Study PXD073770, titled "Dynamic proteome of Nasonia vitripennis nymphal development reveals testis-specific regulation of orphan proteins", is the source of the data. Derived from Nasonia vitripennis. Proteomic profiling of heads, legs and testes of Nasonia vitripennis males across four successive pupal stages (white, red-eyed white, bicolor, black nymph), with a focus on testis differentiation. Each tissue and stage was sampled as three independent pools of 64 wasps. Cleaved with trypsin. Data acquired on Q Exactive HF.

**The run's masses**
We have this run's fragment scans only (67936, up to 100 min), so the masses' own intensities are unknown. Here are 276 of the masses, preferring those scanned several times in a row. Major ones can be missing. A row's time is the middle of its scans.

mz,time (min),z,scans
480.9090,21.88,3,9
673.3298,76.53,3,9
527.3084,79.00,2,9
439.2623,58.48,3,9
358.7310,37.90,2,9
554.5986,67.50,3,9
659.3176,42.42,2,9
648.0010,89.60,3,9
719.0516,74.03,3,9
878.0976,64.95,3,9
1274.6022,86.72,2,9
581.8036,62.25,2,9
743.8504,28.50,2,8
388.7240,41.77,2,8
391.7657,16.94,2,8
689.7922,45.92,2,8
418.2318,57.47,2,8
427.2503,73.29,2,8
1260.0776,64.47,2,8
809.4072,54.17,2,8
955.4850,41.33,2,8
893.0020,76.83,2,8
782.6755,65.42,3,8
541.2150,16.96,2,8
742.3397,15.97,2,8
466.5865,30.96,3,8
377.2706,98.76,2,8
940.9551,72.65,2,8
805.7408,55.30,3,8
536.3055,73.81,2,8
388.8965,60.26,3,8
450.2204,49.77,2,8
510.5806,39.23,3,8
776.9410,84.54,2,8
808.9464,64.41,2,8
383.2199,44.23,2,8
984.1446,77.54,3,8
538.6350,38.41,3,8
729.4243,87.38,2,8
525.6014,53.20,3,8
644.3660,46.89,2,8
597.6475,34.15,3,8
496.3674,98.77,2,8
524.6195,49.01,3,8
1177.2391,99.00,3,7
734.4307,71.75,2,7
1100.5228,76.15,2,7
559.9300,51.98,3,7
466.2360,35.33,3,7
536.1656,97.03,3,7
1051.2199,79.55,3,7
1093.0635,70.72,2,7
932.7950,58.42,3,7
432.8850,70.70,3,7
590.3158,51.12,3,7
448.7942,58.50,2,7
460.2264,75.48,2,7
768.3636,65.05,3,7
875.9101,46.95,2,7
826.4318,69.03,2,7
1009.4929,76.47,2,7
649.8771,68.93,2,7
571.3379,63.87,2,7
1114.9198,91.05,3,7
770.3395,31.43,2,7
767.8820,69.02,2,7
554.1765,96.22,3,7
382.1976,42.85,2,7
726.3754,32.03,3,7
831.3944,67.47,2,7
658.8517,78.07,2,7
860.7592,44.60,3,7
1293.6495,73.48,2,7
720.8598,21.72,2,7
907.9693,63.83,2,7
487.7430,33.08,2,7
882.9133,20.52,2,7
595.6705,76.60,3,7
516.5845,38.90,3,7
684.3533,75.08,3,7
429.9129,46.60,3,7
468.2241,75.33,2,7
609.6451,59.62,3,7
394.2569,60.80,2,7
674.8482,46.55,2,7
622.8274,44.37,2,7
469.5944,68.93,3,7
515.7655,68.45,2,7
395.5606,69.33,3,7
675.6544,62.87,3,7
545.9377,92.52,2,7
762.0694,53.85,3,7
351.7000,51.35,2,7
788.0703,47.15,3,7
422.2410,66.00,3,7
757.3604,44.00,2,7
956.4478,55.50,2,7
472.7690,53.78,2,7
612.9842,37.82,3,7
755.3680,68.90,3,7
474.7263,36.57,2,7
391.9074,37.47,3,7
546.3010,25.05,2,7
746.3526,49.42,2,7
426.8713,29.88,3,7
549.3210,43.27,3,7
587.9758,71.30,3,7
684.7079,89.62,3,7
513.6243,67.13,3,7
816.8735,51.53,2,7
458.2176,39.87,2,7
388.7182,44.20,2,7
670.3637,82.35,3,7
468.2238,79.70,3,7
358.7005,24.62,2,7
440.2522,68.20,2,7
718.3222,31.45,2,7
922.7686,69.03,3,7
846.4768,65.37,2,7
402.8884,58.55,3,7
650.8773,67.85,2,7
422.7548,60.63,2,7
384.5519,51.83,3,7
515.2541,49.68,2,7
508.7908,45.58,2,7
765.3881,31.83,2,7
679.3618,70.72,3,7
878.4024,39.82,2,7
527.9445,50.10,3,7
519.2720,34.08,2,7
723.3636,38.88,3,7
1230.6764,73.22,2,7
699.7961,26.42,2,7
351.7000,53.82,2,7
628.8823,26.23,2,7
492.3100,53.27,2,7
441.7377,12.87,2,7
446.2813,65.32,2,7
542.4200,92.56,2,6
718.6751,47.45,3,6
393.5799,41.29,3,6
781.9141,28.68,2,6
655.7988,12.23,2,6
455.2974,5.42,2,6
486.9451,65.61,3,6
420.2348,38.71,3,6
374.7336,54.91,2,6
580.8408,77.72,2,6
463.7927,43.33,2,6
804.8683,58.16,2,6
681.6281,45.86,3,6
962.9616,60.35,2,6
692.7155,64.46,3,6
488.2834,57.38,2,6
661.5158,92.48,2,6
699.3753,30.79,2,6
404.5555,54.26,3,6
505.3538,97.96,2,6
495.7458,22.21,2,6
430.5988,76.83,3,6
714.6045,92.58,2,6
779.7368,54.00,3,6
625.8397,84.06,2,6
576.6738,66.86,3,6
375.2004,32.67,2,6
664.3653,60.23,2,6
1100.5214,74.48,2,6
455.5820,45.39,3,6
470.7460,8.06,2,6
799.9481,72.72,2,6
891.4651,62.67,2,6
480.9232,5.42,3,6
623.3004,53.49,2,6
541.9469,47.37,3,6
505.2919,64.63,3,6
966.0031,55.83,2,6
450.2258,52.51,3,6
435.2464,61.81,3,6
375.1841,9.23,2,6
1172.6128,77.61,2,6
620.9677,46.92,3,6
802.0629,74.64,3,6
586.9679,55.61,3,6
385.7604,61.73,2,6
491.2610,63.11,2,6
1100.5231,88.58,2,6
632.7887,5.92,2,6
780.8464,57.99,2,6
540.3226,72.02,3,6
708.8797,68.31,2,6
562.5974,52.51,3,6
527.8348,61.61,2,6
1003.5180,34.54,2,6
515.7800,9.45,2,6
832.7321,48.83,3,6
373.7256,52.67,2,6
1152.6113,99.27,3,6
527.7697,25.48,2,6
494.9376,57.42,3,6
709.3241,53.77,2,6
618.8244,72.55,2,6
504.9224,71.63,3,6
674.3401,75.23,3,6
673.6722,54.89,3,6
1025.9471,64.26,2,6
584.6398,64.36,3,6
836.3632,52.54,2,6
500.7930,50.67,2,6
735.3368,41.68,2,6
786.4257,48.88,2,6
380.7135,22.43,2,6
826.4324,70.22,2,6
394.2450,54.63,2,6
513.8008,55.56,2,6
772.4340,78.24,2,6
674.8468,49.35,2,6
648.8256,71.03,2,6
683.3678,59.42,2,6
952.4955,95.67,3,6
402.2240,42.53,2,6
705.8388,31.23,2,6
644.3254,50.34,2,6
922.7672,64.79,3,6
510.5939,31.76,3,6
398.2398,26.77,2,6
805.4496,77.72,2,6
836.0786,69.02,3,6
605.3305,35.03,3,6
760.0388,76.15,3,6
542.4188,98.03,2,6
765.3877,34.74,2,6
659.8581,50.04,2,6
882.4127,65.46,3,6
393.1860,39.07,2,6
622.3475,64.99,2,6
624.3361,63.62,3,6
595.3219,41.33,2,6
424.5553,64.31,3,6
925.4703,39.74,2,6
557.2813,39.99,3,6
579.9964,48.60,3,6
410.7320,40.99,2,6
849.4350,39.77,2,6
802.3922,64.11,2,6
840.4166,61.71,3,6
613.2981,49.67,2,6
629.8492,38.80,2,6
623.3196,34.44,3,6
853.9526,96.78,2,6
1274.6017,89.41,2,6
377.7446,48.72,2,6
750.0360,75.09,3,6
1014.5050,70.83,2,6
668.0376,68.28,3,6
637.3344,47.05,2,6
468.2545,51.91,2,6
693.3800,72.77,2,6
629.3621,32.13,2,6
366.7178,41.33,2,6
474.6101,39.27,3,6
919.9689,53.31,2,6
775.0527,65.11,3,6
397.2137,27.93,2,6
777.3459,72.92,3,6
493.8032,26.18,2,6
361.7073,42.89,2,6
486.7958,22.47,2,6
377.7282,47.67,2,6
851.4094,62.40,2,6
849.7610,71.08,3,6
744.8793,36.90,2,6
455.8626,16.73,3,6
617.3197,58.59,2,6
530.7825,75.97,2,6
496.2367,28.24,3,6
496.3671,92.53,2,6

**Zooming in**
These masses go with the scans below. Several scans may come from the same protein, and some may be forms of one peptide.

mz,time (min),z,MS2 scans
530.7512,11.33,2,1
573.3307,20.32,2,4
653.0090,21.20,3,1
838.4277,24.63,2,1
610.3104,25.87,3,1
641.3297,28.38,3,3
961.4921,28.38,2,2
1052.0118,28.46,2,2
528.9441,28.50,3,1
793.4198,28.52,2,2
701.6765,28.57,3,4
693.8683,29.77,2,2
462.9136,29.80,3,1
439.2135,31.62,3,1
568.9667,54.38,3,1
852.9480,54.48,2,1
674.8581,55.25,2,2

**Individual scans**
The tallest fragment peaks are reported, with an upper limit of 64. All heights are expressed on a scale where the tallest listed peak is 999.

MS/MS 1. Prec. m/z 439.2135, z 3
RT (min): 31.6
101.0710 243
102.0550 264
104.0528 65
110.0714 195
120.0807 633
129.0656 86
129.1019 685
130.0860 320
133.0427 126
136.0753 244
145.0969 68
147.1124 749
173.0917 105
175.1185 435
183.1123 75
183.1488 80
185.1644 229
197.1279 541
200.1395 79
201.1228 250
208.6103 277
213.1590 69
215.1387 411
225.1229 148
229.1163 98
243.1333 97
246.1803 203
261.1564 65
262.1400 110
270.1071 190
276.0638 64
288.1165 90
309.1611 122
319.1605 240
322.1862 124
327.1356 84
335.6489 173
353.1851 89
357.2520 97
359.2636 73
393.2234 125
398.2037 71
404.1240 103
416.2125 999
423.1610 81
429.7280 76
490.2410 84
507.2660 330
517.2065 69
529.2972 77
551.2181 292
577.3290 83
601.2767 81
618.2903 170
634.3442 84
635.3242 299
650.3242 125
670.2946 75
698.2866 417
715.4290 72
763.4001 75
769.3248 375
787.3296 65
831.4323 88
Best match: ESSHQFAIPGDK (0.90)
Protein: Titin (A0A7M7QQV0)
Fragment ions: 101.0710 imm Q | 102.0550 a1+ | 110.0714 imm H | 120.0807 imm F | 129.1019 y1-H2O+ | 130.0860 y1-NH3+ | 147.1124 y1+ | 208.6103 y4++ | 262.1400 y2+ | 270.1071 PGD internal | 319.1605 y3+ | 398.2037 y4-H2O+ | 416.2125 y4+ | 423.1610 b4-H2O+ | 529.2972 y5+ | 551.2181 b5-H2O+ | 698.2866 b6-H2O+ | 769.3248 b7-H2O+ | 787.3296 b7+

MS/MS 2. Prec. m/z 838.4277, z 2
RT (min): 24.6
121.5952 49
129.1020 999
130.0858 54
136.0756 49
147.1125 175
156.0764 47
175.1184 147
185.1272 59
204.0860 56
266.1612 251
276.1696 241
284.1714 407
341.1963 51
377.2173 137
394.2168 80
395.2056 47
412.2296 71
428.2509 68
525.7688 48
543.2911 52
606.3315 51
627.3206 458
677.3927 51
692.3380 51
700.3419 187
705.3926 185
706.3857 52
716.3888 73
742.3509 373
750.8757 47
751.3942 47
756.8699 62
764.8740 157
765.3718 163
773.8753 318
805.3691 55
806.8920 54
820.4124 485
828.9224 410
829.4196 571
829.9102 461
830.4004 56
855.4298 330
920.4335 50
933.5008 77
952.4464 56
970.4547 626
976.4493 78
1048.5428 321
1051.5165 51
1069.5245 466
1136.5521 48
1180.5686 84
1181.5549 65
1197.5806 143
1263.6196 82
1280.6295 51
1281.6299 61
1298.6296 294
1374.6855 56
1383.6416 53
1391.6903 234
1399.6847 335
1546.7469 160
Best match: KFTTQVDIDSQQHK via the M+1 peak (0.99)
Protein: Titin (A0A7M7QQV0)
Fragment ions: 129.1020 y1-H2O+ | 130.0858 y1-NH3+ | 147.1125 y1+ | 266.1612 y2-H2O+ | 276.1696 b2+ | 284.1714 y2+ | 377.2173 b3+ | 394.2168 y3-H2O+ | 395.2056 y3-NH3+ | 412.2296 y3+ | 627.3206 y5+ | 677.3927 a6+ | 700.3419 y12++ | 705.3926 b6+ | 742.3509 y6+ | 764.8740 b13++ | 765.3718 y13-NH3++ | 773.8753 y13++ | 820.4124 b7+ | 828.9224 parent-H2O++ | 829.4196 parent-NH3++ | 855.4298 y7+ | 933.5008 b8+ | 952.4464 y8-H2O+ | 970.4547 y8+ | 1051.5165 y9-H2O+ | 1069.5245 y9+ | 1180.5686 y10-NH3+ | 1197.5806 y10+ | 1263.6196 b11+ | 1280.6295 y11-H2O+ | 1281.6299 y11-H2O+ 13C | 1298.6296 y11+ | 1391.6903 b12+ | 1399.6847 y12+ | 1546.7469 y13+

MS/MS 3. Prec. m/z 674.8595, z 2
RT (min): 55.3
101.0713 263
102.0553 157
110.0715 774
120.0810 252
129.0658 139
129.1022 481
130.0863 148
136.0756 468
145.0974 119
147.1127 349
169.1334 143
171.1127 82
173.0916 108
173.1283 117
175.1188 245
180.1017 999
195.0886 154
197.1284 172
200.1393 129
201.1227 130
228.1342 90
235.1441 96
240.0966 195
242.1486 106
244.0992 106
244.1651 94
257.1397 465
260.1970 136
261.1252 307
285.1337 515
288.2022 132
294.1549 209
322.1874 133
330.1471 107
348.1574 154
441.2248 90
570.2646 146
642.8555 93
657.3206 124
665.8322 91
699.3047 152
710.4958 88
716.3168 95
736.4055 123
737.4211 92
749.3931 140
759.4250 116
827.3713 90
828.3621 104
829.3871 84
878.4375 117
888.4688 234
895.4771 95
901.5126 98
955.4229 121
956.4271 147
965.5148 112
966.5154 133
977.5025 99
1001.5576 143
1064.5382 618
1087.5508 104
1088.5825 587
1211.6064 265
Best match: LM(+15.99)SLEEEQILK (0.90)
Protein: Titin (A0A7M7QQV0)
Fragment ions: 101.0713 imm Q | 102.0553 imm E | 129.1022 y1-H2O+ | 130.0863 y1-NH3+ | 147.1127 y1+ | 197.1284 b2-CH4SO+ | 260.1970 y2+ | 261.1252 b2+ | 330.1471 b3-H2O+ | 348.1574 b3+ | 642.8555 parent-CH4SO++ | 759.4250 y6+ | 888.4688 y7+ | 1001.5576 y8+ | 1088.5825 y9+
Another precursor seems to contribute: GHVFEEQQVAGTPM(+15.99)FVVK, charge 3, m/z 673.67; its peaks: 195.0886 b2+ | 294.1549 b3+ | 441.2248 b4+ | 570.2646 b5+ | 699.3047 b6+ | 736.4055 y6+ | 827.3713 b7+ | 955.4229 b8+ | 965.5148 y9+

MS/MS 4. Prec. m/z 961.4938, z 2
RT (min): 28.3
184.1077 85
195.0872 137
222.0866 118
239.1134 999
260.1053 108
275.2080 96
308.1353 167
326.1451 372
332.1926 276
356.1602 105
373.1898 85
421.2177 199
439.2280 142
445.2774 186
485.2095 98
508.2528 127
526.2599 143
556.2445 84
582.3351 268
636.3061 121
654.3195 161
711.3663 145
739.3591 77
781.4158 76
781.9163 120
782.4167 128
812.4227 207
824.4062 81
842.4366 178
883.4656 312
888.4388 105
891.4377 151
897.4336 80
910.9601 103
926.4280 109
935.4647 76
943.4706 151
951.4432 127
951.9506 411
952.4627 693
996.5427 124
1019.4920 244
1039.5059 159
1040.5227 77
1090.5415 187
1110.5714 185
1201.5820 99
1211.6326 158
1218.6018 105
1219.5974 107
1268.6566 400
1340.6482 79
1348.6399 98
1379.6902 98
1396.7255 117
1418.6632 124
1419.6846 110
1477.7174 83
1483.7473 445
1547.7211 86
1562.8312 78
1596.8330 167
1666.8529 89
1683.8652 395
Best match: THSLSQGTNIATEHLGQK (0.99)
Protein: Titin (A0A7M7QQV0)
Fragment ions: 239.1134 b2+ | 308.1353 b3-H2O+ | 326.1451 b3+ | 332.1926 y3+ | 421.2177 b4-H2O+ | 439.2280 b4+ | 445.2774 y4+ | 508.2528 b5-H2O+ | 526.2599 b5+ | 582.3351 y5+ | 636.3061 b6-H2O+ | 654.3195 b6+ | 711.3663 y6+ | 739.3591 b14++ | 812.4227 y7+ | 824.4062 b16++ | 842.4366 y16++ | 883.4656 y8+ | 888.4388 b17++ | 910.9601 y17++ | 926.4280 b9+ | 996.5427 y9+ | 1039.5059 b10+ | 1110.5714 b11+ | 1211.6326 y11+ | 1268.6566 y12+ | 1340.6482 b13+ | 1379.6902 y13-NH3+ | 1396.7255 y13+ | 1477.7174 b14+ | 1483.7473 y14+ | 1596.8330 y15+ | 1666.8529 y16-NH3+ | 1683.8652 y16+

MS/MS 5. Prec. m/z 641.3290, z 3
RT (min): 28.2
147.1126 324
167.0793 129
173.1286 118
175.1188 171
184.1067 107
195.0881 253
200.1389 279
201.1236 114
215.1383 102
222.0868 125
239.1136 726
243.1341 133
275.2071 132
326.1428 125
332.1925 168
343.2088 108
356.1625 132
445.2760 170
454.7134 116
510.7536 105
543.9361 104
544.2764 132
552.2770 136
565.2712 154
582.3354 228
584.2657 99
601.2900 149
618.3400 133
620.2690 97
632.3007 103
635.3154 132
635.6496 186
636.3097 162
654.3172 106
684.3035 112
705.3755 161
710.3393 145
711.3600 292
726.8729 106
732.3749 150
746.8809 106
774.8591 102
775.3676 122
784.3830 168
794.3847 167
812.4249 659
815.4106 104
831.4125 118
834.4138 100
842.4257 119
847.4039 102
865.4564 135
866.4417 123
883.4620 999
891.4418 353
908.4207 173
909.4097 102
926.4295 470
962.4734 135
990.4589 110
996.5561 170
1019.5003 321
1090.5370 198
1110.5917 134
The same neutral mass as scan 4, in a different charge state and at about the same time. Recurring here: that scan's b3+, b6+, b9+, y3+, y4+, y5+, y7+ and y8+.
Best match: THSLSQGTNIATEHLGQK (0.99)
Protein: Titin (A0A7M7QQV0)
Fragment ions: 147.1126 y1+ | 173.1286 SL-CO internal | 201.1236 SL internal | 239.1136 b2+ | 326.1428 b3+ | 332.1925 y3+ | 445.2760 y4+ | 454.7134 b9-H2O++ | 582.3354 y5+ | 635.6496 parent-NH3+++ | 636.3097 b6-H2O+ | 654.3172 b6+ | 794.3847 b8-H2O+ | 812.4249 y7+ | 865.4564 y8-H2O+ | 866.4417 y8-NH3+ | 883.4620 y8+ | 908.4207 b9-H2O+ | 909.4097 b9-NH3+ | 926.4295 b9+ | 1110.5917 y10+

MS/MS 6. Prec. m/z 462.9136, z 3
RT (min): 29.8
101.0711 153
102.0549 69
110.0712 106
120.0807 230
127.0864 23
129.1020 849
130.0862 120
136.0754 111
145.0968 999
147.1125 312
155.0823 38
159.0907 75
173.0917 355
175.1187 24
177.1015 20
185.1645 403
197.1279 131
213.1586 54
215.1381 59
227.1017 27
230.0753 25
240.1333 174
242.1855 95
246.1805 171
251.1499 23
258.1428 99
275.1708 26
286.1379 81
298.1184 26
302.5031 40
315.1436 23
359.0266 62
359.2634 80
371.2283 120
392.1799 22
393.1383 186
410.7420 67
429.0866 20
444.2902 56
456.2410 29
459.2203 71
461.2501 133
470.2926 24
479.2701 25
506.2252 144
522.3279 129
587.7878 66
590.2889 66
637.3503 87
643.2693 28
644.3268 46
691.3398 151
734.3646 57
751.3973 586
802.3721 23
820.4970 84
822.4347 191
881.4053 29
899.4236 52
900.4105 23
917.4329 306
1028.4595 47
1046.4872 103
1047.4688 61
Best match: VIKEPETEWQK (0.99)
Protein: Titin (A0A7M7QQV0)
Fragment ions: 101.0711 imm Q | 102.0549 imm E | 129.1020 y1-H2O+ | 130.0862 y1-NH3+ | 147.1125 y1+ | 159.0907 imm W | 185.1645 a2+ | 213.1586 b2+ | 258.1428 y2-NH3+ | 275.1708 y2+ | 371.2283 IKE internal | 459.2203 y7++ | 461.2501 y3+ | 470.2926 b4+ | 587.7878 y9++ | 590.2889 y4+ | 643.2693 PETEW internal | 644.3268 y10++ | 691.3398 y5+ | 802.3721 y6-H2O+ | 899.4236 y7-H2O+ | 900.4105 y7-NH3+ | 917.4329 y7+ | 1028.4595 y8-H2O+ | 1046.4872 y8+

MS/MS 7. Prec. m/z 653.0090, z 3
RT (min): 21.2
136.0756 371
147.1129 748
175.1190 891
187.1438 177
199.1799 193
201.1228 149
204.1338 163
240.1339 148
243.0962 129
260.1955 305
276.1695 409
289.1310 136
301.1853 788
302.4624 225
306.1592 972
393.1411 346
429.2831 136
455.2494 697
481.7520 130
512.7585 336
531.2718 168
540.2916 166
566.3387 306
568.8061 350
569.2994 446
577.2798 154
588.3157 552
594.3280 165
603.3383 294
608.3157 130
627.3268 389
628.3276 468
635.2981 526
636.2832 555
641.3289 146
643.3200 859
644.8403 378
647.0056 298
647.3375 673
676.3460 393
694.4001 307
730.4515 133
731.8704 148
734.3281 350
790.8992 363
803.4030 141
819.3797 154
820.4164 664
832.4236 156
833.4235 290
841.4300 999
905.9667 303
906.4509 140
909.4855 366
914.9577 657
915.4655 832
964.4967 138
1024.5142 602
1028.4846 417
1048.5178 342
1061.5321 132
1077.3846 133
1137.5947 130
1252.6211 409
Best match: KFTTQVDIDSQQHKGPK (0.99)
Protein: Titin (A0A7M7QQV0)
Fragment ions: 147.1129 y1+ | 276.1695 b2+ | 301.1853 y3+ | 429.2831 y4+ | 455.2494 y8++ | 512.7585 y9++ | 566.3387 y5+ | 569.2994 y10++ | 588.3157 b5-H2O+ | 647.0056 parent-H2O+++ | 647.3375 parent-NH3+++ | 676.3460 y12++ | 694.4001 y6+ | 731.8704 y13-NH3++ | 790.8992 y14++ | 820.4164 b7+ | 832.4236 y15-H2O++ | 841.4300 y15++ | 905.9667 b16++ | 906.4509 y16-NH3++ | 909.4855 y8+ | 914.9577 y16++ | 915.4655 y16++ 13C | 1024.5142 y9+ | 1048.5178 b9+ | 1137.5947 y10+ | 1252.6211 y11+

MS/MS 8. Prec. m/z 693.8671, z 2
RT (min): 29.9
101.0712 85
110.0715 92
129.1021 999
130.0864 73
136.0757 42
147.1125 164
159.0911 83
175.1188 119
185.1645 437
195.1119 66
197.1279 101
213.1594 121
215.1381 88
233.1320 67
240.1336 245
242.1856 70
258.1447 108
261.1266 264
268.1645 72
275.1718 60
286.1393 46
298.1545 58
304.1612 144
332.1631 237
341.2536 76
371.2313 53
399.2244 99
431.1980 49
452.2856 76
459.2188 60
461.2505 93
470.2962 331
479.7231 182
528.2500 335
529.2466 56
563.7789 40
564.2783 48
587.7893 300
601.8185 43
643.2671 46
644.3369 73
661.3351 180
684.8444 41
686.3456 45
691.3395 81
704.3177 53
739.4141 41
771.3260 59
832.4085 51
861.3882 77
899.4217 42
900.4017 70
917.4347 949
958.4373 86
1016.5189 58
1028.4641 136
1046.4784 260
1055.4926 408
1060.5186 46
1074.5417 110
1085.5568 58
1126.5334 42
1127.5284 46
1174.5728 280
The same neutral mass as scan 6, at another charge and at about the same time. Recurring here: that scan's y2+, y3+, y5+, y7+, y7++, y8+, y9++ and y10++.
Best match: VIKEPETEWQK (0.99)
Protein: Titin (A0A7M7QQV0)
Fragment ions: 101.0712 imm Q | 129.1021 y1-H2O+ | 130.0864 y1-NH3+ | 147.1125 y1+ | 159.0911 imm W | 185.1645 a2+ | 213.1594 b2+ | 242.1856 IK internal | 258.1447 y2-NH3+ | 275.1718 y2+ | 341.2536 b3+ | 371.2313 IKE internal | 399.2244 b7++ | 452.2856 b4-H2O+ | 459.2188 y7++ | 461.2505 y3+ | 470.2962 b4+ | 587.7893 y9++ | 643.2671 PETEW internal | 644.3369 y10++ | 691.3395 y5+ | 771.3260 PETEWQ internal | 899.4217 y7-H2O+ | 900.4017 y7-NH3+ | 917.4347 y7+ | 1028.4641 y8-H2O+ | 1046.4784 y8+ | 1174.5728 y9+
Another precursor seems to contribute: M(+15.99)LAPPPAGAEC(+57.02)TR, charge 2, m/z 693.83; its peaks: 175.1188 y1+ | 261.1266 b2+ | 332.1631 b3+ | 861.3882 y8+ | 958.4373 y9+ | 1055.4926 y10+ | 1126.5334 y11+

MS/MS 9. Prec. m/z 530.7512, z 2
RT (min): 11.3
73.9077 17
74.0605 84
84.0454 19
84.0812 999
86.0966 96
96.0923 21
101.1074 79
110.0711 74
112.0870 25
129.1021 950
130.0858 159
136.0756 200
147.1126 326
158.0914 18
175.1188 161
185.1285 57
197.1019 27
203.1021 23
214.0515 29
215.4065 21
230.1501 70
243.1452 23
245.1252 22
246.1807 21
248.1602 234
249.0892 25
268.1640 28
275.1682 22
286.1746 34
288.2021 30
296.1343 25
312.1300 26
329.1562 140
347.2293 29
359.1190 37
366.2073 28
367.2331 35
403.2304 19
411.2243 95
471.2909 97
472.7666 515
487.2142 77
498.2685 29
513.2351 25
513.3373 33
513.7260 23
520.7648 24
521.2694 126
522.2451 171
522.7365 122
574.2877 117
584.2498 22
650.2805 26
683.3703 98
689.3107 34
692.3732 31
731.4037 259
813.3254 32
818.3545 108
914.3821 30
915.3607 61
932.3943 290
Best match: KNEDYYTK (0.99)
Protein: Titin (A0A7M7QQV0)
Fragment ions: 74.0605 imm T | 84.0454 imm E-H2O | 84.0812 imm K-NH3 | 101.1074 a1+ | 129.1021 y1-H2O+ | 130.0858 y1-NH3+ | 136.0756 imm Y | 147.1126 y1+ | 230.1501 y2-H2O+ | 243.1452 b2+ | 248.1602 y2+ | 359.1190 NED internal | 411.2243 y3+ | 487.2142 b4+ | 522.2451 parent-NH3++ | 574.2877 y4+ | 650.2805 b5+ | 689.3107 y5+ | 818.3545 y6+ | 914.3821 b7+ | 915.3607 y7-NH3+ | 932.3943 y7+

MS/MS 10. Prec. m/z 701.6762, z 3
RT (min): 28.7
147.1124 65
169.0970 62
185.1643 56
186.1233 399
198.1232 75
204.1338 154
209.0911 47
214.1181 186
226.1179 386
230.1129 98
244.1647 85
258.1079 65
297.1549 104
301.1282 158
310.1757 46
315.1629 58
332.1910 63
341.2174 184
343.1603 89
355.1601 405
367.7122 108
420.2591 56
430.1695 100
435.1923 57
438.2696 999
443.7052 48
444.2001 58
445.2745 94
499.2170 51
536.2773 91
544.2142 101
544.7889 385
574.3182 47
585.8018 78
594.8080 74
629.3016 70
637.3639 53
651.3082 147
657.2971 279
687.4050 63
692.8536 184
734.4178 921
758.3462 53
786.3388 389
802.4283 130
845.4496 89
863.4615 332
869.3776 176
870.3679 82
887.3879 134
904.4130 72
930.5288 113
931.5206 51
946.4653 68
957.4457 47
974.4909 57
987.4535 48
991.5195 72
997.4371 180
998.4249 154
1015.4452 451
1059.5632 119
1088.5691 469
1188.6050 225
Best match: YHENLETQPQEPAQPPPK (0.99)
Protein: Titin (A0A7M7QQV0)
Fragment ions: 147.1124 y1+ | 169.0970 PA internal | 198.1232 QP-CO internal | 226.1179 QP internal | 230.1129 TQ internal | 244.1647 y2+ | 258.1079 QE internal | 297.1549 PAQ internal | 301.1282 b2+ | 341.2174 y3+ | 355.1601 PQE internal | 367.7122 y7++ | 420.2591 y4-H2O+ | 430.1695 b3+ | 435.1923 b7-H2O++ | 438.2696 y4+ | 444.2001 b7++ | 499.2170 b8-H2O++ | 536.2773 y10-NH3++ | 544.2142 b4+ | 544.7889 y10++ | 629.3016 a5+ | 637.3639 y6+ | 651.3082 PQEPAQ internal | 657.2971 b5+ | 734.4178 y7+ | 758.3462 a6+ | 786.3388 b6+ | 845.4496 y8-H2O+ | 863.4615 y8+ | 869.3776 b7-H2O+ | 870.3679 b7-NH3+ | 887.3879 b7+ | 974.4909 y9-NH3+ | 987.4535 a8+ | 991.5195 y9+ | 997.4371 b8-H2O+ | 998.4249 b8-NH3+ | 1015.4452 b8+ | 1088.5691 y10+

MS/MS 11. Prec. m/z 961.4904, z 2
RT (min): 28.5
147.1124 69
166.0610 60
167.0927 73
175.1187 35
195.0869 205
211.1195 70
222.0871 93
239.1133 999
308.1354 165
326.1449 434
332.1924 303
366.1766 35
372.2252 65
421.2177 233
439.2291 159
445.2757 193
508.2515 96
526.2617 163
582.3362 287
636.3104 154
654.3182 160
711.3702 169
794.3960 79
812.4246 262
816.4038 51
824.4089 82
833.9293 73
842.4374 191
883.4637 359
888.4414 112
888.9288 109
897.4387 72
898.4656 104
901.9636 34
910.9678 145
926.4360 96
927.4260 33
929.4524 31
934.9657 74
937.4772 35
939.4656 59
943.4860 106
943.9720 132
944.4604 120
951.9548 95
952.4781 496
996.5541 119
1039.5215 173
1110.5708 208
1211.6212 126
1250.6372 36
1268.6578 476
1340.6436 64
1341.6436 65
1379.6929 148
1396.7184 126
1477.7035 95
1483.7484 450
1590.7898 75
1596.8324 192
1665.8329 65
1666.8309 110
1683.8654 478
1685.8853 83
Same neutral mass as scan 5, in a different charge state and at about the same time. Recurring here: that scan's b6+, b9+, y1+, y3+, y4+, y5+, y7+ and y8+.
Best match: THSLSQGTNIATEHLGQK (0.99)
Protein: Titin (A0A7M7QQV0)
Fragment ions: 147.1124 y1+ | 211.1195 a2+ | 239.1133 b2+ | 308.1354 b3-H2O+ | 326.1449 b3+ | 332.1924 y3+ | 421.2177 b4-H2O+ | 439.2291 b4+ | 445.2757 y4+ | 508.2515 b5-H2O+ | 526.2617 b5+ | 582.3362 y5+ | 636.3104 b6-H2O+ | 654.3182 b6+ | 711.3702 y6+ | 812.4246 y7+ | 824.4089 b16++ | 833.9293 y16-NH3++ | 842.4374 y16++ | 883.4637 y8+ | 888.4414 b17++ | 901.9636 y17-H2O++ | 910.9678 y17++ | 926.4360 b9+ | 952.4781 parent-H2O++ | 996.5541 y9+ | 1039.5215 b10+ | 1250.6372 y12-H2O+ | 1268.6578 y12+ | 1340.6436 b13+ | 1341.6436 b13+ 13C | 1379.6929 y13-NH3+ | 1396.7184 y13+ | 1477.7035 b14+ | 1483.7484 y14+ | 1590.7898 b15+ | 1596.8324 y15+ | 1666.8309 y16-NH3+ | 1683.8654 y16+

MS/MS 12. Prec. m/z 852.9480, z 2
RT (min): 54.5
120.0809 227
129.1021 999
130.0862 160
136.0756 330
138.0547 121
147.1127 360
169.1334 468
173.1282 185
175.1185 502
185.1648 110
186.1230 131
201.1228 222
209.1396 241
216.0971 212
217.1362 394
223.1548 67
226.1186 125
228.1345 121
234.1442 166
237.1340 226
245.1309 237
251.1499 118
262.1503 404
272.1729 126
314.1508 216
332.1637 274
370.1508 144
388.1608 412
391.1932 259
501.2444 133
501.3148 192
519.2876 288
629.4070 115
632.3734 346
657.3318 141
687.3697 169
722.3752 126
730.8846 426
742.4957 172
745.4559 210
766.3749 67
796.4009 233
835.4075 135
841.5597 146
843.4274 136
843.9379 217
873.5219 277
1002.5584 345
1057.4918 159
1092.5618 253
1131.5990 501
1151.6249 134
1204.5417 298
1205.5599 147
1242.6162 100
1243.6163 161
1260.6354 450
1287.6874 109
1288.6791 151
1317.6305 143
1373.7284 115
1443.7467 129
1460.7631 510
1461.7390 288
Best match: LMSLEEEQILKESR (0.99)
Protein: Titin (A0A7M7QQV0)
Fragment ions: 173.1282 SL-CO internal | 175.1185 y1+ | 201.1228 SL internal | 217.1362 a2+ | 245.1309 b2+ | 262.1503 y2+ | 314.1508 b3-H2O+ | 332.1637 b3+ | 391.1932 y3+ | 519.2876 y4+ | 632.3734 y5+ | 687.3697 y11++ | 722.3752 b12++ | 730.8846 y12++ | 745.4559 y6+ | 796.4009 y13++ | 843.9379 parent-H2O++ | 873.5219 y7+ | 1002.5584 y8+ | 1131.5990 y9+ | 1242.6162 y10-H2O+ | 1243.6163 y10-NH3+ | 1260.6354 y10+ | 1373.7284 y11+ | 1443.7467 b12+ | 1460.7631 y12+

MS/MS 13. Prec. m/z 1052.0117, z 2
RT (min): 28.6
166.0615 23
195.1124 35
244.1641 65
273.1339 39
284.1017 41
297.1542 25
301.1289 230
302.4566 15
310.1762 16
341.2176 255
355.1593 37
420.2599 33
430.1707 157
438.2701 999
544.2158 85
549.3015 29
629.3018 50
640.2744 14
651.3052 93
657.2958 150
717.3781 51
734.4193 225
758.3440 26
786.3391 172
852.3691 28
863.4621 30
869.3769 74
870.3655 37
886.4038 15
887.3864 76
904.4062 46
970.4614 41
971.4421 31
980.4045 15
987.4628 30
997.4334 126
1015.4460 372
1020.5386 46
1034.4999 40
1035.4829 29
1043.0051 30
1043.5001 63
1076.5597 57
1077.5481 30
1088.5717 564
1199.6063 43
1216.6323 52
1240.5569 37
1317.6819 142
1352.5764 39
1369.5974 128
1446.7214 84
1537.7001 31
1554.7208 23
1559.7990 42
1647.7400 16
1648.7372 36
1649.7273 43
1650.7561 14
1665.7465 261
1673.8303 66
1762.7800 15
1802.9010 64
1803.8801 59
The same neutral mass as scan 10, in a different charge state and at about the same time. Recurring here: that scan's b7+, b8+, y2+, y3+, y4+, y7+, y8+ and y10+.
Best match: YHENLETQPQEPAQPPPK (0.99)
Protein: Titin (A0A7M7QQV0)
Fragment ions: 195.1124 PP internal | 244.1641 y2+ | 273.1339 a2+ | 297.1542 PAQ internal | 301.1289 b2+ | 341.2176 y3+ | 355.1593 PQE internal | 420.2599 y4-H2O+ | 430.1707 b3+ | 438.2701 y4+ | 544.2158 b4+ | 549.3015 y5-NH3+ | 629.3018 a5+ | 640.2744 b5-NH3+ | 651.3052 PQEPAQ internal | 657.2958 b5+ | 734.4193 y7+ | 758.3440 a6+ | 786.3391 b6+ | 863.4621 y8+ | 869.3769 b7-H2O+ | 870.3655 b7-NH3+ | 887.3864 b7+ | 997.4334 b8-H2O+ | 1015.4460 b8+ | 1043.0051 parent-H2O++ | 1043.5001 parent-NH3++ | 1088.5717 y10+ | 1199.6063 y11-NH3+ | 1216.6323 y11+ | 1240.5569 b10+ | 1317.6819 y12+ | 1352.5764 b11-NH3+ | 1369.5974 b11+ | 1446.7214 y13+ | 1537.7001 b13+ | 1559.7990 y14+ | 1647.7400 b14-H2O+ | 1648.7372 b14-NH3+ | 1649.7273 b14-NH3+ 13C | 1665.7465 b14+ | 1673.8303 y15+ | 1762.7800 b15+ | 1802.9010 y16+

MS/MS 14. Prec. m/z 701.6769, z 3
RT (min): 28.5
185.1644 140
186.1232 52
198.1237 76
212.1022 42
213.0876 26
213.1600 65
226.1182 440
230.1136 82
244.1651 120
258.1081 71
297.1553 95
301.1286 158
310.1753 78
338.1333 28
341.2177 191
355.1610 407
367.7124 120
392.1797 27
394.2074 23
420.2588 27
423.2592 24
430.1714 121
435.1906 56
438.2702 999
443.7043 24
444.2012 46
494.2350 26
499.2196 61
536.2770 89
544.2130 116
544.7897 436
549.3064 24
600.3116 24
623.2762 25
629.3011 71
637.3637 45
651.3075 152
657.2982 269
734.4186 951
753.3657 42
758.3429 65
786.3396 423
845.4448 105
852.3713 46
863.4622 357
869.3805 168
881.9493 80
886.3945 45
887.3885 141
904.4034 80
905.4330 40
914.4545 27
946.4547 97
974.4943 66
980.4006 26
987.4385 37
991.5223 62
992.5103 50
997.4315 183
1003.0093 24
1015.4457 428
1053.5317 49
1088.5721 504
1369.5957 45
The same neutral mass as scan 13, at another charge and at about the same time. The peaks in common include that scan's b8+, b11+, y2+, y3+, y4+, y7+, y8+ and y10+.
Best match: YHENLETQPQEPAQPPPK (0.99)
Protein: Titin (A0A7M7QQV0)
Fragment ions: 198.1237 QP-CO internal | 212.1022 TQ-H2O internal | 226.1182 QP internal | 230.1136 TQ internal | 244.1651 y2+ | 258.1081 QE internal | 297.1553 PAQ internal | 301.1286 b2+ | 341.2177 y3+ | 355.1610 PQE internal | 367.7124 y7++ | 394.2074 PAQP internal | 420.2588 y4-H2O+ | 430.1714 b3+ | 435.1906 b7-H2O++ | 438.2702 y4+ | 444.2012 b7++ | 494.2350 HENL internal | 499.2196 b8-H2O++ | 536.2770 y10-NH3++ | 544.2130 b4+ | 544.7897 y10++ | 549.3064 y5-NH3+ | 629.3011 a5+ | 637.3637 y6+ | 651.3075 PQEPAQ internal | 657.2982 b5+ | 734.4186 y7+ | 758.3429 a6+ | 786.3396 b6+ | 845.4448 y8-H2O+ | 863.4622 y8+ | 869.3805 b7-H2O+ | 887.3885 b7+ | 974.4943 y9-NH3+ | 991.5223 y9+ | 997.4315 b8-H2O+ | 1015.4457 b8+ | 1088.5721 y10+ | 1369.5957 b11+

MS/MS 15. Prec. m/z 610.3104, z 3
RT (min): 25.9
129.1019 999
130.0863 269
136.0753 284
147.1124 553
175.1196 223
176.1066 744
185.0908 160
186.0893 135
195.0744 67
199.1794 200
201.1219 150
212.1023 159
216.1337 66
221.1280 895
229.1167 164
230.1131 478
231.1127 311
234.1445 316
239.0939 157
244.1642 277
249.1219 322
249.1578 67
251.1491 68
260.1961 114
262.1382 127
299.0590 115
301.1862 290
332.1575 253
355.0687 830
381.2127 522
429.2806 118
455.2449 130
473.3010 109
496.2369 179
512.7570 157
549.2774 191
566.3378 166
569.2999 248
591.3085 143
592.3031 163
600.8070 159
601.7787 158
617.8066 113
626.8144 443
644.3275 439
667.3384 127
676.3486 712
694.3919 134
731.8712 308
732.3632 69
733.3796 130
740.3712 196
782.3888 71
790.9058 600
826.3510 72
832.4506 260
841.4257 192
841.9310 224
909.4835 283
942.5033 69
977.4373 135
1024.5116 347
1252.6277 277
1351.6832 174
Compared with scan 7, the neutral mass is about 128.10 Da lighter. Recurring here: scan 7's y8++, y9+, y9++, y10++, y11+, y12++, y14++ and y15++.
Best match: FTTQVDIDSQQHKGPK (0.99)
Protein: Titin (A0A7M7QQV0)
Fragment ions: 129.1019 y1-H2O+ | 130.0863 y1-NH3+ | 147.1124 y1+ | 201.1219 DI-CO internal | 212.1023 TQ-H2O internal | 221.1280 a2+ | 229.1167 DI internal | 230.1131 TQ internal | 231.1127 b2-H2O+ | 244.1642 y2+ | 249.1219 b2+ | 301.1862 y3+ | 332.1575 b3-H2O+ | 429.2806 y4+ | 455.2449 y8++ | 512.7570 y9++ | 566.3378 y5+ | 569.2999 y10++ | 617.8066 y11-H2O++ | 626.8144 y11++ | 667.3384 y12-H2O++ | 676.3486 y12++ | 694.3919 y6+ | 731.8712 y13-NH3++ | 740.3712 y13++ | 782.3888 y14-NH3++ | 790.9058 y14++ | 841.4257 y15++ | 841.9310 y15++ 13C | 909.4835 y8+ | 1024.5116 y9+ | 1252.6277 y11+ | 1351.6832 y12+

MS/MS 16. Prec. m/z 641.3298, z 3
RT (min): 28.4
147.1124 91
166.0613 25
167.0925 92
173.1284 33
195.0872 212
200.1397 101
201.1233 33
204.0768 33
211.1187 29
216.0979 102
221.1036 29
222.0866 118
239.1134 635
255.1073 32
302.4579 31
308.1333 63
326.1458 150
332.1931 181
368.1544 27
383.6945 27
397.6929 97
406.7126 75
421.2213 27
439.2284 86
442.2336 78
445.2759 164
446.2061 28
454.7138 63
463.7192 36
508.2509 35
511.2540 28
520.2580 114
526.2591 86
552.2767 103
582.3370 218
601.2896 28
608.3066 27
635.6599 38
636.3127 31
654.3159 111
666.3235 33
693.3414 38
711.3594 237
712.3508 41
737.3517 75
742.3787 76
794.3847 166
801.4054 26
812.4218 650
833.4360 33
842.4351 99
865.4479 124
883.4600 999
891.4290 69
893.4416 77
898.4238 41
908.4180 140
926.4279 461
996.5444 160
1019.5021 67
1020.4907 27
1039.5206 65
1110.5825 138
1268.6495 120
The same neutral mass as scan 11, at another charge and at about the same time. The peaks in common include that scan's y3+, y4+, y5+, y7+, y8+, y9+, y12+ and y16++.
Best match: THSLSQGTNIATEHLGQK (0.99)
Protein: Titin (A0A7M7QQV0)
Fragment ions: 147.1124 y1+ | 173.1284 SL-CO internal | 201.1233 SL internal | 211.1187 a2+ | 216.0979 SQ internal | 221.1036 b2-H2O+ | 239.1134 b2+ | 308.1333 b3-H2O+ | 326.1458 b3+ | 332.1931 y3+ | 368.1544 TEH internal | 397.6929 b8-H2O++ | 406.7126 y7++ | 421.2213 b4-H2O+ | 439.2284 b4+ | 442.2336 y8++ | 445.2759 y4+ | 454.7138 b9-H2O++ | 463.7192 b9++ | 508.2509 b5-H2O+ | 511.2540 b10-H2O++ | 520.2580 b10++ | 526.2591 b5+ | 582.3370 y5+ | 635.6599 parent-NH3+++ | 636.3127 b6-H2O+ | 654.3159 b6+ | 742.3787 y14++ | 794.3847 b8-H2O+ | 812.4218 y7+ | 833.4360 y16-H2O++ | 842.4351 y16++ | 865.4479 y8-H2O+ | 883.4600 y8+ | 908.4180 b9-H2O+ | 926.4279 b9+ | 996.5444 y9+ | 1039.5206 b10+ | 1110.5825 y10+ | 1268.6495 y12+

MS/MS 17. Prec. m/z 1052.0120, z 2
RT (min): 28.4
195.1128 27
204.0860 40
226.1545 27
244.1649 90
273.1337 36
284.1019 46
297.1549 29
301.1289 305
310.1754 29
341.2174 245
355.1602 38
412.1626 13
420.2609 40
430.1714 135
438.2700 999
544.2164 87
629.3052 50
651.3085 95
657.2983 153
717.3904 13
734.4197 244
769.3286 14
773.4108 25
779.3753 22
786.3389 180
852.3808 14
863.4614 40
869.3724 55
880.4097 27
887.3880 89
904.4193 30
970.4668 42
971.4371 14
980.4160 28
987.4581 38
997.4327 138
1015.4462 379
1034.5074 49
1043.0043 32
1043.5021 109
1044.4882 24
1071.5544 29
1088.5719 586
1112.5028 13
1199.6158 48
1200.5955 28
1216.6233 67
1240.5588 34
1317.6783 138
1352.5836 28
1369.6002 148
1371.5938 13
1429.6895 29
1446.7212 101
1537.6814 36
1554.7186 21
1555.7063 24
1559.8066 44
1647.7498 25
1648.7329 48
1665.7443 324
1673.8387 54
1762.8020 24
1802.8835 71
The same neutral mass as scan 14, in a different charge state and at about the same time. Recurring here: that scan's b8+, b11+, y2+, y3+, y4+, y7+, y8+ and y10+.
Best match: YHENLETQPQEPAQPPPK (0.99)
Protein: Titin (A0A7M7QQV0)
Fragment ions: 195.1128 PP internal | 226.1545 y2-H2O+ | 244.1649 y2+ | 273.1337 a2+ | 297.1549 PAQ internal | 301.1289 b2+ | 341.2174 y3+ | 355.1602 PQE internal | 412.1626 b3-H2O+ | 420.2609 y4-H2O+ | 430.1714 b3+ | 438.2700 y4+ | 544.2164 b4+ | 629.3052 a5+ | 651.3085 PQEPAQ internal | 657.2983 b5+ | 717.3904 y7-NH3+ | 734.4197 y7+ | 786.3389 b6+ | 863.4614 y8+ | 869.3724 b7-H2O+ | 887.3880 b7+ | 987.4581 a8+ | 997.4327 b8-H2O+ | 1015.4462 b8+ | 1043.0043 parent-H2O++ | 1043.5021 parent-NH3++ | 1071.5544 y10-NH3+ | 1088.5719 y10+ | 1112.5028 b9+ | 1216.6233 y11+ | 1240.5588 b10+ | 1317.6783 y12+ | 1352.5836 b11-NH3+ | 1369.6002 b11+ | 1429.6895 y13-NH3+ | 1446.7212 y13+ | 1537.6814 b13+ | 1559.8066 y14+ | 1647.7498 b14-H2O+ | 1648.7329 b14-NH3+ | 1665.7443 b14+ | 1673.8387 y15+ | 1762.8020 b15+ | 1802.8835 y16+

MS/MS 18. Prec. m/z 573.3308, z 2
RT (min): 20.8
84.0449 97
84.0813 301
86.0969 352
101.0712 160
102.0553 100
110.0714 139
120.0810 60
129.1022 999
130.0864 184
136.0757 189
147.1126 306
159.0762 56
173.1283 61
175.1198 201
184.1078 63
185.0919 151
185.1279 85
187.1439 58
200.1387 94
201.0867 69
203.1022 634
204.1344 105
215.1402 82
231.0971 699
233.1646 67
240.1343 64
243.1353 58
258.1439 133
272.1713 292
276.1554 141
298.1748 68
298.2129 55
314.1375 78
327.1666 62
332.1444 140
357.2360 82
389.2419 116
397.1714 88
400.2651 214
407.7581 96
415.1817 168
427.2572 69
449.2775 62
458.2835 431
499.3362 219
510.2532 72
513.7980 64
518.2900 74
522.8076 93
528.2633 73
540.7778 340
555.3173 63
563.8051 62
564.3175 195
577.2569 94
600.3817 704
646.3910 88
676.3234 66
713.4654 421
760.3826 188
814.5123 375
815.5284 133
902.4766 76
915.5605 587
Best match: TETTLTVKPR (0.99)
Protein: Titin (A0A7M7QQV0)
Fragment ions: 84.0449 imm E-H2O | 84.0813 imm K-NH3 | 86.0969 imm L/I | 102.0553 imm E | 175.1198 y1+ | 187.1439 TL-CO internal | 203.1022 a2+ | 215.1402 TL internal | 231.0971 b2+ | 272.1713 y2+ | 314.1375 b3-H2O+ | 332.1444 b3+ | 357.2360 y6++ | 400.2651 y3+ | 407.7581 y7++ | 415.1817 b4-H2O+ | 449.2775 y8-H2O++ | 458.2835 y8++ | 499.3362 y4+ | 513.7980 y9-H2O++ | 522.8076 y9++ | 528.2633 b5-H2O+ | 564.3175 parent-H2O++ | 600.3817 y5+ | 713.4654 y6+ | 814.5123 y7+ | 915.5605 y8+

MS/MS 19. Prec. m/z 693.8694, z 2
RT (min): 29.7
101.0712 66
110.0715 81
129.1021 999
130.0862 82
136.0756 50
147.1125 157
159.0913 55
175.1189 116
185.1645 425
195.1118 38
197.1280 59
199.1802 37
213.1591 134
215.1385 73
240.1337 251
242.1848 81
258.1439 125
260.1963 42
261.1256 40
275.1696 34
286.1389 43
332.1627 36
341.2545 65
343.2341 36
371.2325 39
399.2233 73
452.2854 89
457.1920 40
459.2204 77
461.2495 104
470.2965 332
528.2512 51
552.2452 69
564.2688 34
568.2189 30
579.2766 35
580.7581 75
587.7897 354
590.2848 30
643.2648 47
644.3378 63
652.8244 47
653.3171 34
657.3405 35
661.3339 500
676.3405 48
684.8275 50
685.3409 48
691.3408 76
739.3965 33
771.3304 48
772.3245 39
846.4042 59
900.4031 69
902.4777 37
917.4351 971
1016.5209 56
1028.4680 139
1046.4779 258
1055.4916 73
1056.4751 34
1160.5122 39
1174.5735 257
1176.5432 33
Same precursor as scan 8 and at about the same time. Shared peaks include that scan's y3+, y5+, y7+, y7++, y8+, y9+, y9++ and y10++.
Best match: VIKEPETEWQK (0.99)
Protein: Titin (A0A7M7QQV0)
Fragment ions: 101.0712 imm Q | 129.1021 y1-H2O+ | 130.0862 y1-NH3+ | 147.1125 y1+ | 159.0913 imm W | 185.1645 a2+ | 213.1591 b2+ | 242.1848 IK internal | 258.1439 y2-NH3+ | 275.1696 y2+ | 341.2545 b3+ | 399.2233 b7++ | 452.2854 b4-H2O+ | 457.1920 EPET internal | 459.2204 y7++ | 461.2495 y3+ | 470.2965 b4+ | 579.2766 y9-NH3++ | 587.7897 y9++ | 644.3378 y10++ | 691.3408 y5+ | 771.3304 PETEWQ internal | 900.4031 y7-NH3+ | 917.4351 y7+ | 1028.4680 y8-H2O+ | 1046.4779 y8+ | 1174.5735 y9+

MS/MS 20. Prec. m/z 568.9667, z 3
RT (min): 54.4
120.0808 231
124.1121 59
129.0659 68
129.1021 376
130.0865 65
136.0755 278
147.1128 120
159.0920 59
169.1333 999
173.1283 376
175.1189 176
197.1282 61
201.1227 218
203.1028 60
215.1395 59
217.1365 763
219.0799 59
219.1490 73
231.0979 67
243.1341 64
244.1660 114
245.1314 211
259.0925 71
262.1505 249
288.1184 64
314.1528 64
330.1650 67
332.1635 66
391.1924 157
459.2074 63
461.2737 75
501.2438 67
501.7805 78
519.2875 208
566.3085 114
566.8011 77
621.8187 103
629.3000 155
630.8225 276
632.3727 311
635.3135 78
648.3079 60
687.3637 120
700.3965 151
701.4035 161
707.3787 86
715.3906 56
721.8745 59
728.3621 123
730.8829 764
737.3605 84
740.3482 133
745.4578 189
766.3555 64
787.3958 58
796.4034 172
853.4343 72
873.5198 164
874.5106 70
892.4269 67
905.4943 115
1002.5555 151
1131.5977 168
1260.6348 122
The same neutral mass as scan 12, in a different charge state and at about the same time. The peaks in common include scan 12's y6+, y7+, y8+, y9+, y10+, y11++, y12++ and y13++.
Best match: LMSLEEEQILKESR (0.99)
Protein: Titin (A0A7M7QQV0)
Fragment ions: 173.1283 SL-CO internal | 175.1189 y1+ | 201.1227 SL internal | 215.1395 LE-CO internal | 217.1365 a2+ | 219.0799 MS internal | 231.0979 EE-CO internal | 243.1341 LE internal | 245.1314 b2+ | 259.0925 EE internal | 262.1505 y2+ | 314.1528 b3-H2O+ | 330.1650 SLE internal | 332.1635 b3+ | 391.1924 y3+ | 459.2074 SLEE internal | 501.7805 y8++ | 519.2875 y4+ | 566.3085 y9++ | 621.8187 y10-H2O++ | 630.8225 y10++ | 632.3727 y5+ | 687.3637 y11++ | 721.8745 y12-H2O++ | 730.8829 y12++ | 745.4578 y6+ | 787.3958 y13-H2O++ | 796.4034 y13++ | 873.5198 y7+ | 1002.5555 y8+ | 1131.5977 y9+ | 1260.6348 y10+

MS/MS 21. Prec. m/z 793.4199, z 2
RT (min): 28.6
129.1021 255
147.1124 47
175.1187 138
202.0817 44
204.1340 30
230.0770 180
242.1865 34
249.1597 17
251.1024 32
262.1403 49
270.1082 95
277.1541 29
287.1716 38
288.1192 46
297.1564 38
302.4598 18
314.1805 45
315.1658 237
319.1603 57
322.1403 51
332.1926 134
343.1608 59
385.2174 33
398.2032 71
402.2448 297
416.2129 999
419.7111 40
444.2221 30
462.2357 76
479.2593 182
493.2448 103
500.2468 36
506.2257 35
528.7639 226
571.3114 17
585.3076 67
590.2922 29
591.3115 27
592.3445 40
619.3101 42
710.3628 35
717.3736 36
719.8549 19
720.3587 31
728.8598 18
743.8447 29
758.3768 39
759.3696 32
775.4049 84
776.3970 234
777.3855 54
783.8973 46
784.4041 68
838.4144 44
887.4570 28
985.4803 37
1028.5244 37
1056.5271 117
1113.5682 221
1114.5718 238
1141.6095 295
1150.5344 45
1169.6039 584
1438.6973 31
Best match: LRESSHQFAIPGDK via the M+1 peak (0.90)
Protein: Titin (A0A7M7QQV0)
Fragment ions: 129.1021 y1-H2O+ | 147.1124 y1+ | 262.1403 y2+ | 270.1082 PGD internal | 319.1603 y3+ | 398.2032 y4-H2O+ | 416.2129 y4+ | 419.7111 b7++ | 493.2448 b8++ | 528.7639 b9++ | 585.3076 b10++ | 710.3628 b6+ | 719.8549 b13++ | 720.3587 b13++ 13C | 783.8973 parent-H2O++ | 784.4041 parent-H2O++ 13C | 838.4144 b7+ | 985.4803 b8+ | 1028.5244 a9+ | 1056.5271 b9+ | 1141.6095 a10+ | 1169.6039 b10+ | 1438.6973 b13+

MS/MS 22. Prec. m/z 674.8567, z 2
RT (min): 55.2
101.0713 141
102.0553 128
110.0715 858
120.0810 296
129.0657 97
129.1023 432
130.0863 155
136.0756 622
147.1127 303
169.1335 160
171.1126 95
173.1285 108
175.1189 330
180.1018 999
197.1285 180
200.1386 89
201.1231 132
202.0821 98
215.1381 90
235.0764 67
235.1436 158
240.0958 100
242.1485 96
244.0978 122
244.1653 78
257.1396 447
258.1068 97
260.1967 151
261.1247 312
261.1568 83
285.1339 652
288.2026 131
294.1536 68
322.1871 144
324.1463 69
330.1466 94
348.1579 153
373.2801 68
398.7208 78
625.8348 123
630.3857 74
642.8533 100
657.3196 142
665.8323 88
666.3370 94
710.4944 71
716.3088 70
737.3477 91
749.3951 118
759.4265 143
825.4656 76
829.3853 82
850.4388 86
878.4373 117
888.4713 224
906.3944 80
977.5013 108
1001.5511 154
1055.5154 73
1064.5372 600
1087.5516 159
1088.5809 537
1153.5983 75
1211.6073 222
Same precursor as scan 3 and at about the same time. Recurring here: that scan's b2+, b3+, y1+, y2+, y6+, y7+, y8+ and y9+.
Best match: LM(+15.99)SLEEEQILK (0.99)
Protein: Titin (A0A7M7QQV0)
Fragment ions: 101.0713 imm Q | 102.0553 imm E | 129.1023 y1-H2O+ | 130.0863 y1-NH3+ | 147.1127 y1+ | 197.1285 b2-CH4SO+ | 260.1967 y2+ | 261.1247 b2+ | 330.1466 b3-H2O+ | 348.1579 b3+ | 373.2801 y3+ | 630.3857 y5+ | 642.8533 parent-CH4SO++ | 666.3370 parent-NH3++ | 759.4265 y6+ | 888.4713 y7+ | 1001.5511 y8+ | 1088.5809 y9+

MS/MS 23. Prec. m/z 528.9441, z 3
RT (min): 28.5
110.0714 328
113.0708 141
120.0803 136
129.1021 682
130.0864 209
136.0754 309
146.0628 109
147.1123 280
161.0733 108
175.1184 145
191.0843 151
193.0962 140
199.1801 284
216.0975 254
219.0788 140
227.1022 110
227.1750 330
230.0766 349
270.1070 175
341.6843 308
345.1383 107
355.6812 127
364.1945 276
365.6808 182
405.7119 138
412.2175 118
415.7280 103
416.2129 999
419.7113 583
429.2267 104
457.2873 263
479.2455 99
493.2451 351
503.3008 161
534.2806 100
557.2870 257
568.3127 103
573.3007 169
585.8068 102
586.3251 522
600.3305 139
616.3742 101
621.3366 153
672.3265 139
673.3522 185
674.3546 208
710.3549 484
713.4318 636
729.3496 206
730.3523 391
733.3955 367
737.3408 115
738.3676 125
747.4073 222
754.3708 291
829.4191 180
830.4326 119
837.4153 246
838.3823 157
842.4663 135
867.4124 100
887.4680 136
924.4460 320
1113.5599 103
Best match: LRESSHQFAIPGDK (0.90) or DNLKPEGPFEGRPK via the M+1 peak (0.05)
The evidence is split between these peptides.
Protein: Titin (A0A7M7QQV0)
Fragment ions for the first candidate: 110.0714 imm H | 120.0803 imm F | 129.1021 y1-H2O+ | 130.0864 y1-NH3+ | 147.1123 y1+ | 270.1070 PGD internal | 355.6812 b6++ | 416.2129 y4+ | 419.7113 b7++ | 429.2267 y8-H2O++ | 493.2451 b8++ | 573.3007 b5+ | 600.3305 y6+ | 710.3549 b6+ | 747.4073 y7+

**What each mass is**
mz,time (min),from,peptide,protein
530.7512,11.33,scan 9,KNEDYYTK,Titin (A0A7M7QQV0)
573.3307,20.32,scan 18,TETTLTVKPR,Titin (A0A7M7QQV0)
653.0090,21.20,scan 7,KFTTQVDIDSQQHKGPK,Titin (A0A7M7QQV0)
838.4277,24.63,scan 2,KFTTQVDIDSQQHK via the M+1 peak,Titin (A0A7M7QQV0)
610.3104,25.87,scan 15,FTTQVDIDSQQHKGPK,Titin (A0A7M7QQV0)
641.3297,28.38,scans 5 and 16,THSLSQGTNIATEHLGQK,Titin (A0A7M7QQV0)
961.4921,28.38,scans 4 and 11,THSLSQGTNIATEHLGQK,Titin (A0A7M7QQV0)
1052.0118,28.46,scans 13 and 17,YHENLETQPQEPAQPPPK,Titin (A0A7M7QQV0)
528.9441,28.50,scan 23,LRESSHQFAIPGDK,Titin (A0A7M7QQV0)
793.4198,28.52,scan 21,LRESSHQFAIPGDK via the M+1 peak,Titin (A0A7M7QQV0)
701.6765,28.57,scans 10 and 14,YHENLETQPQEPAQPPPK,Titin (A0A7M7QQV0)
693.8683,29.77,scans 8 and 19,VIKEPETEWQK,Titin (A0A7M7QQV0)
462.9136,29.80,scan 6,VIKEPETEWQK,Titin (A0A7M7QQV0)
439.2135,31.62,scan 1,ESSHQFAIPGDK,Titin (A0A7M7QQV0)
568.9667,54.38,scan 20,LMSLEEEQILKESR,Titin (A0A7M7QQV0)
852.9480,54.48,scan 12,LMSLEEEQILKESR,Titin (A0A7M7QQV0)
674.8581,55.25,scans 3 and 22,LM(+15.99)SLEEEQILK,Titin (A0A7M7QQV0)

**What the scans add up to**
- Scans 1, 2, 3, 4, 5, 6, 7, 8, 9, 10, 11, 12, 13, 14, 15, 16, 17, 18, 19, 20, 21, 22 and 23: 12 peptides of Titin (A0A7M7QQV0). These scans cover residues 4164-4173, 4213-4241, 4247-4282, 4296-4313 and 4317-4333 of its 20151 residues.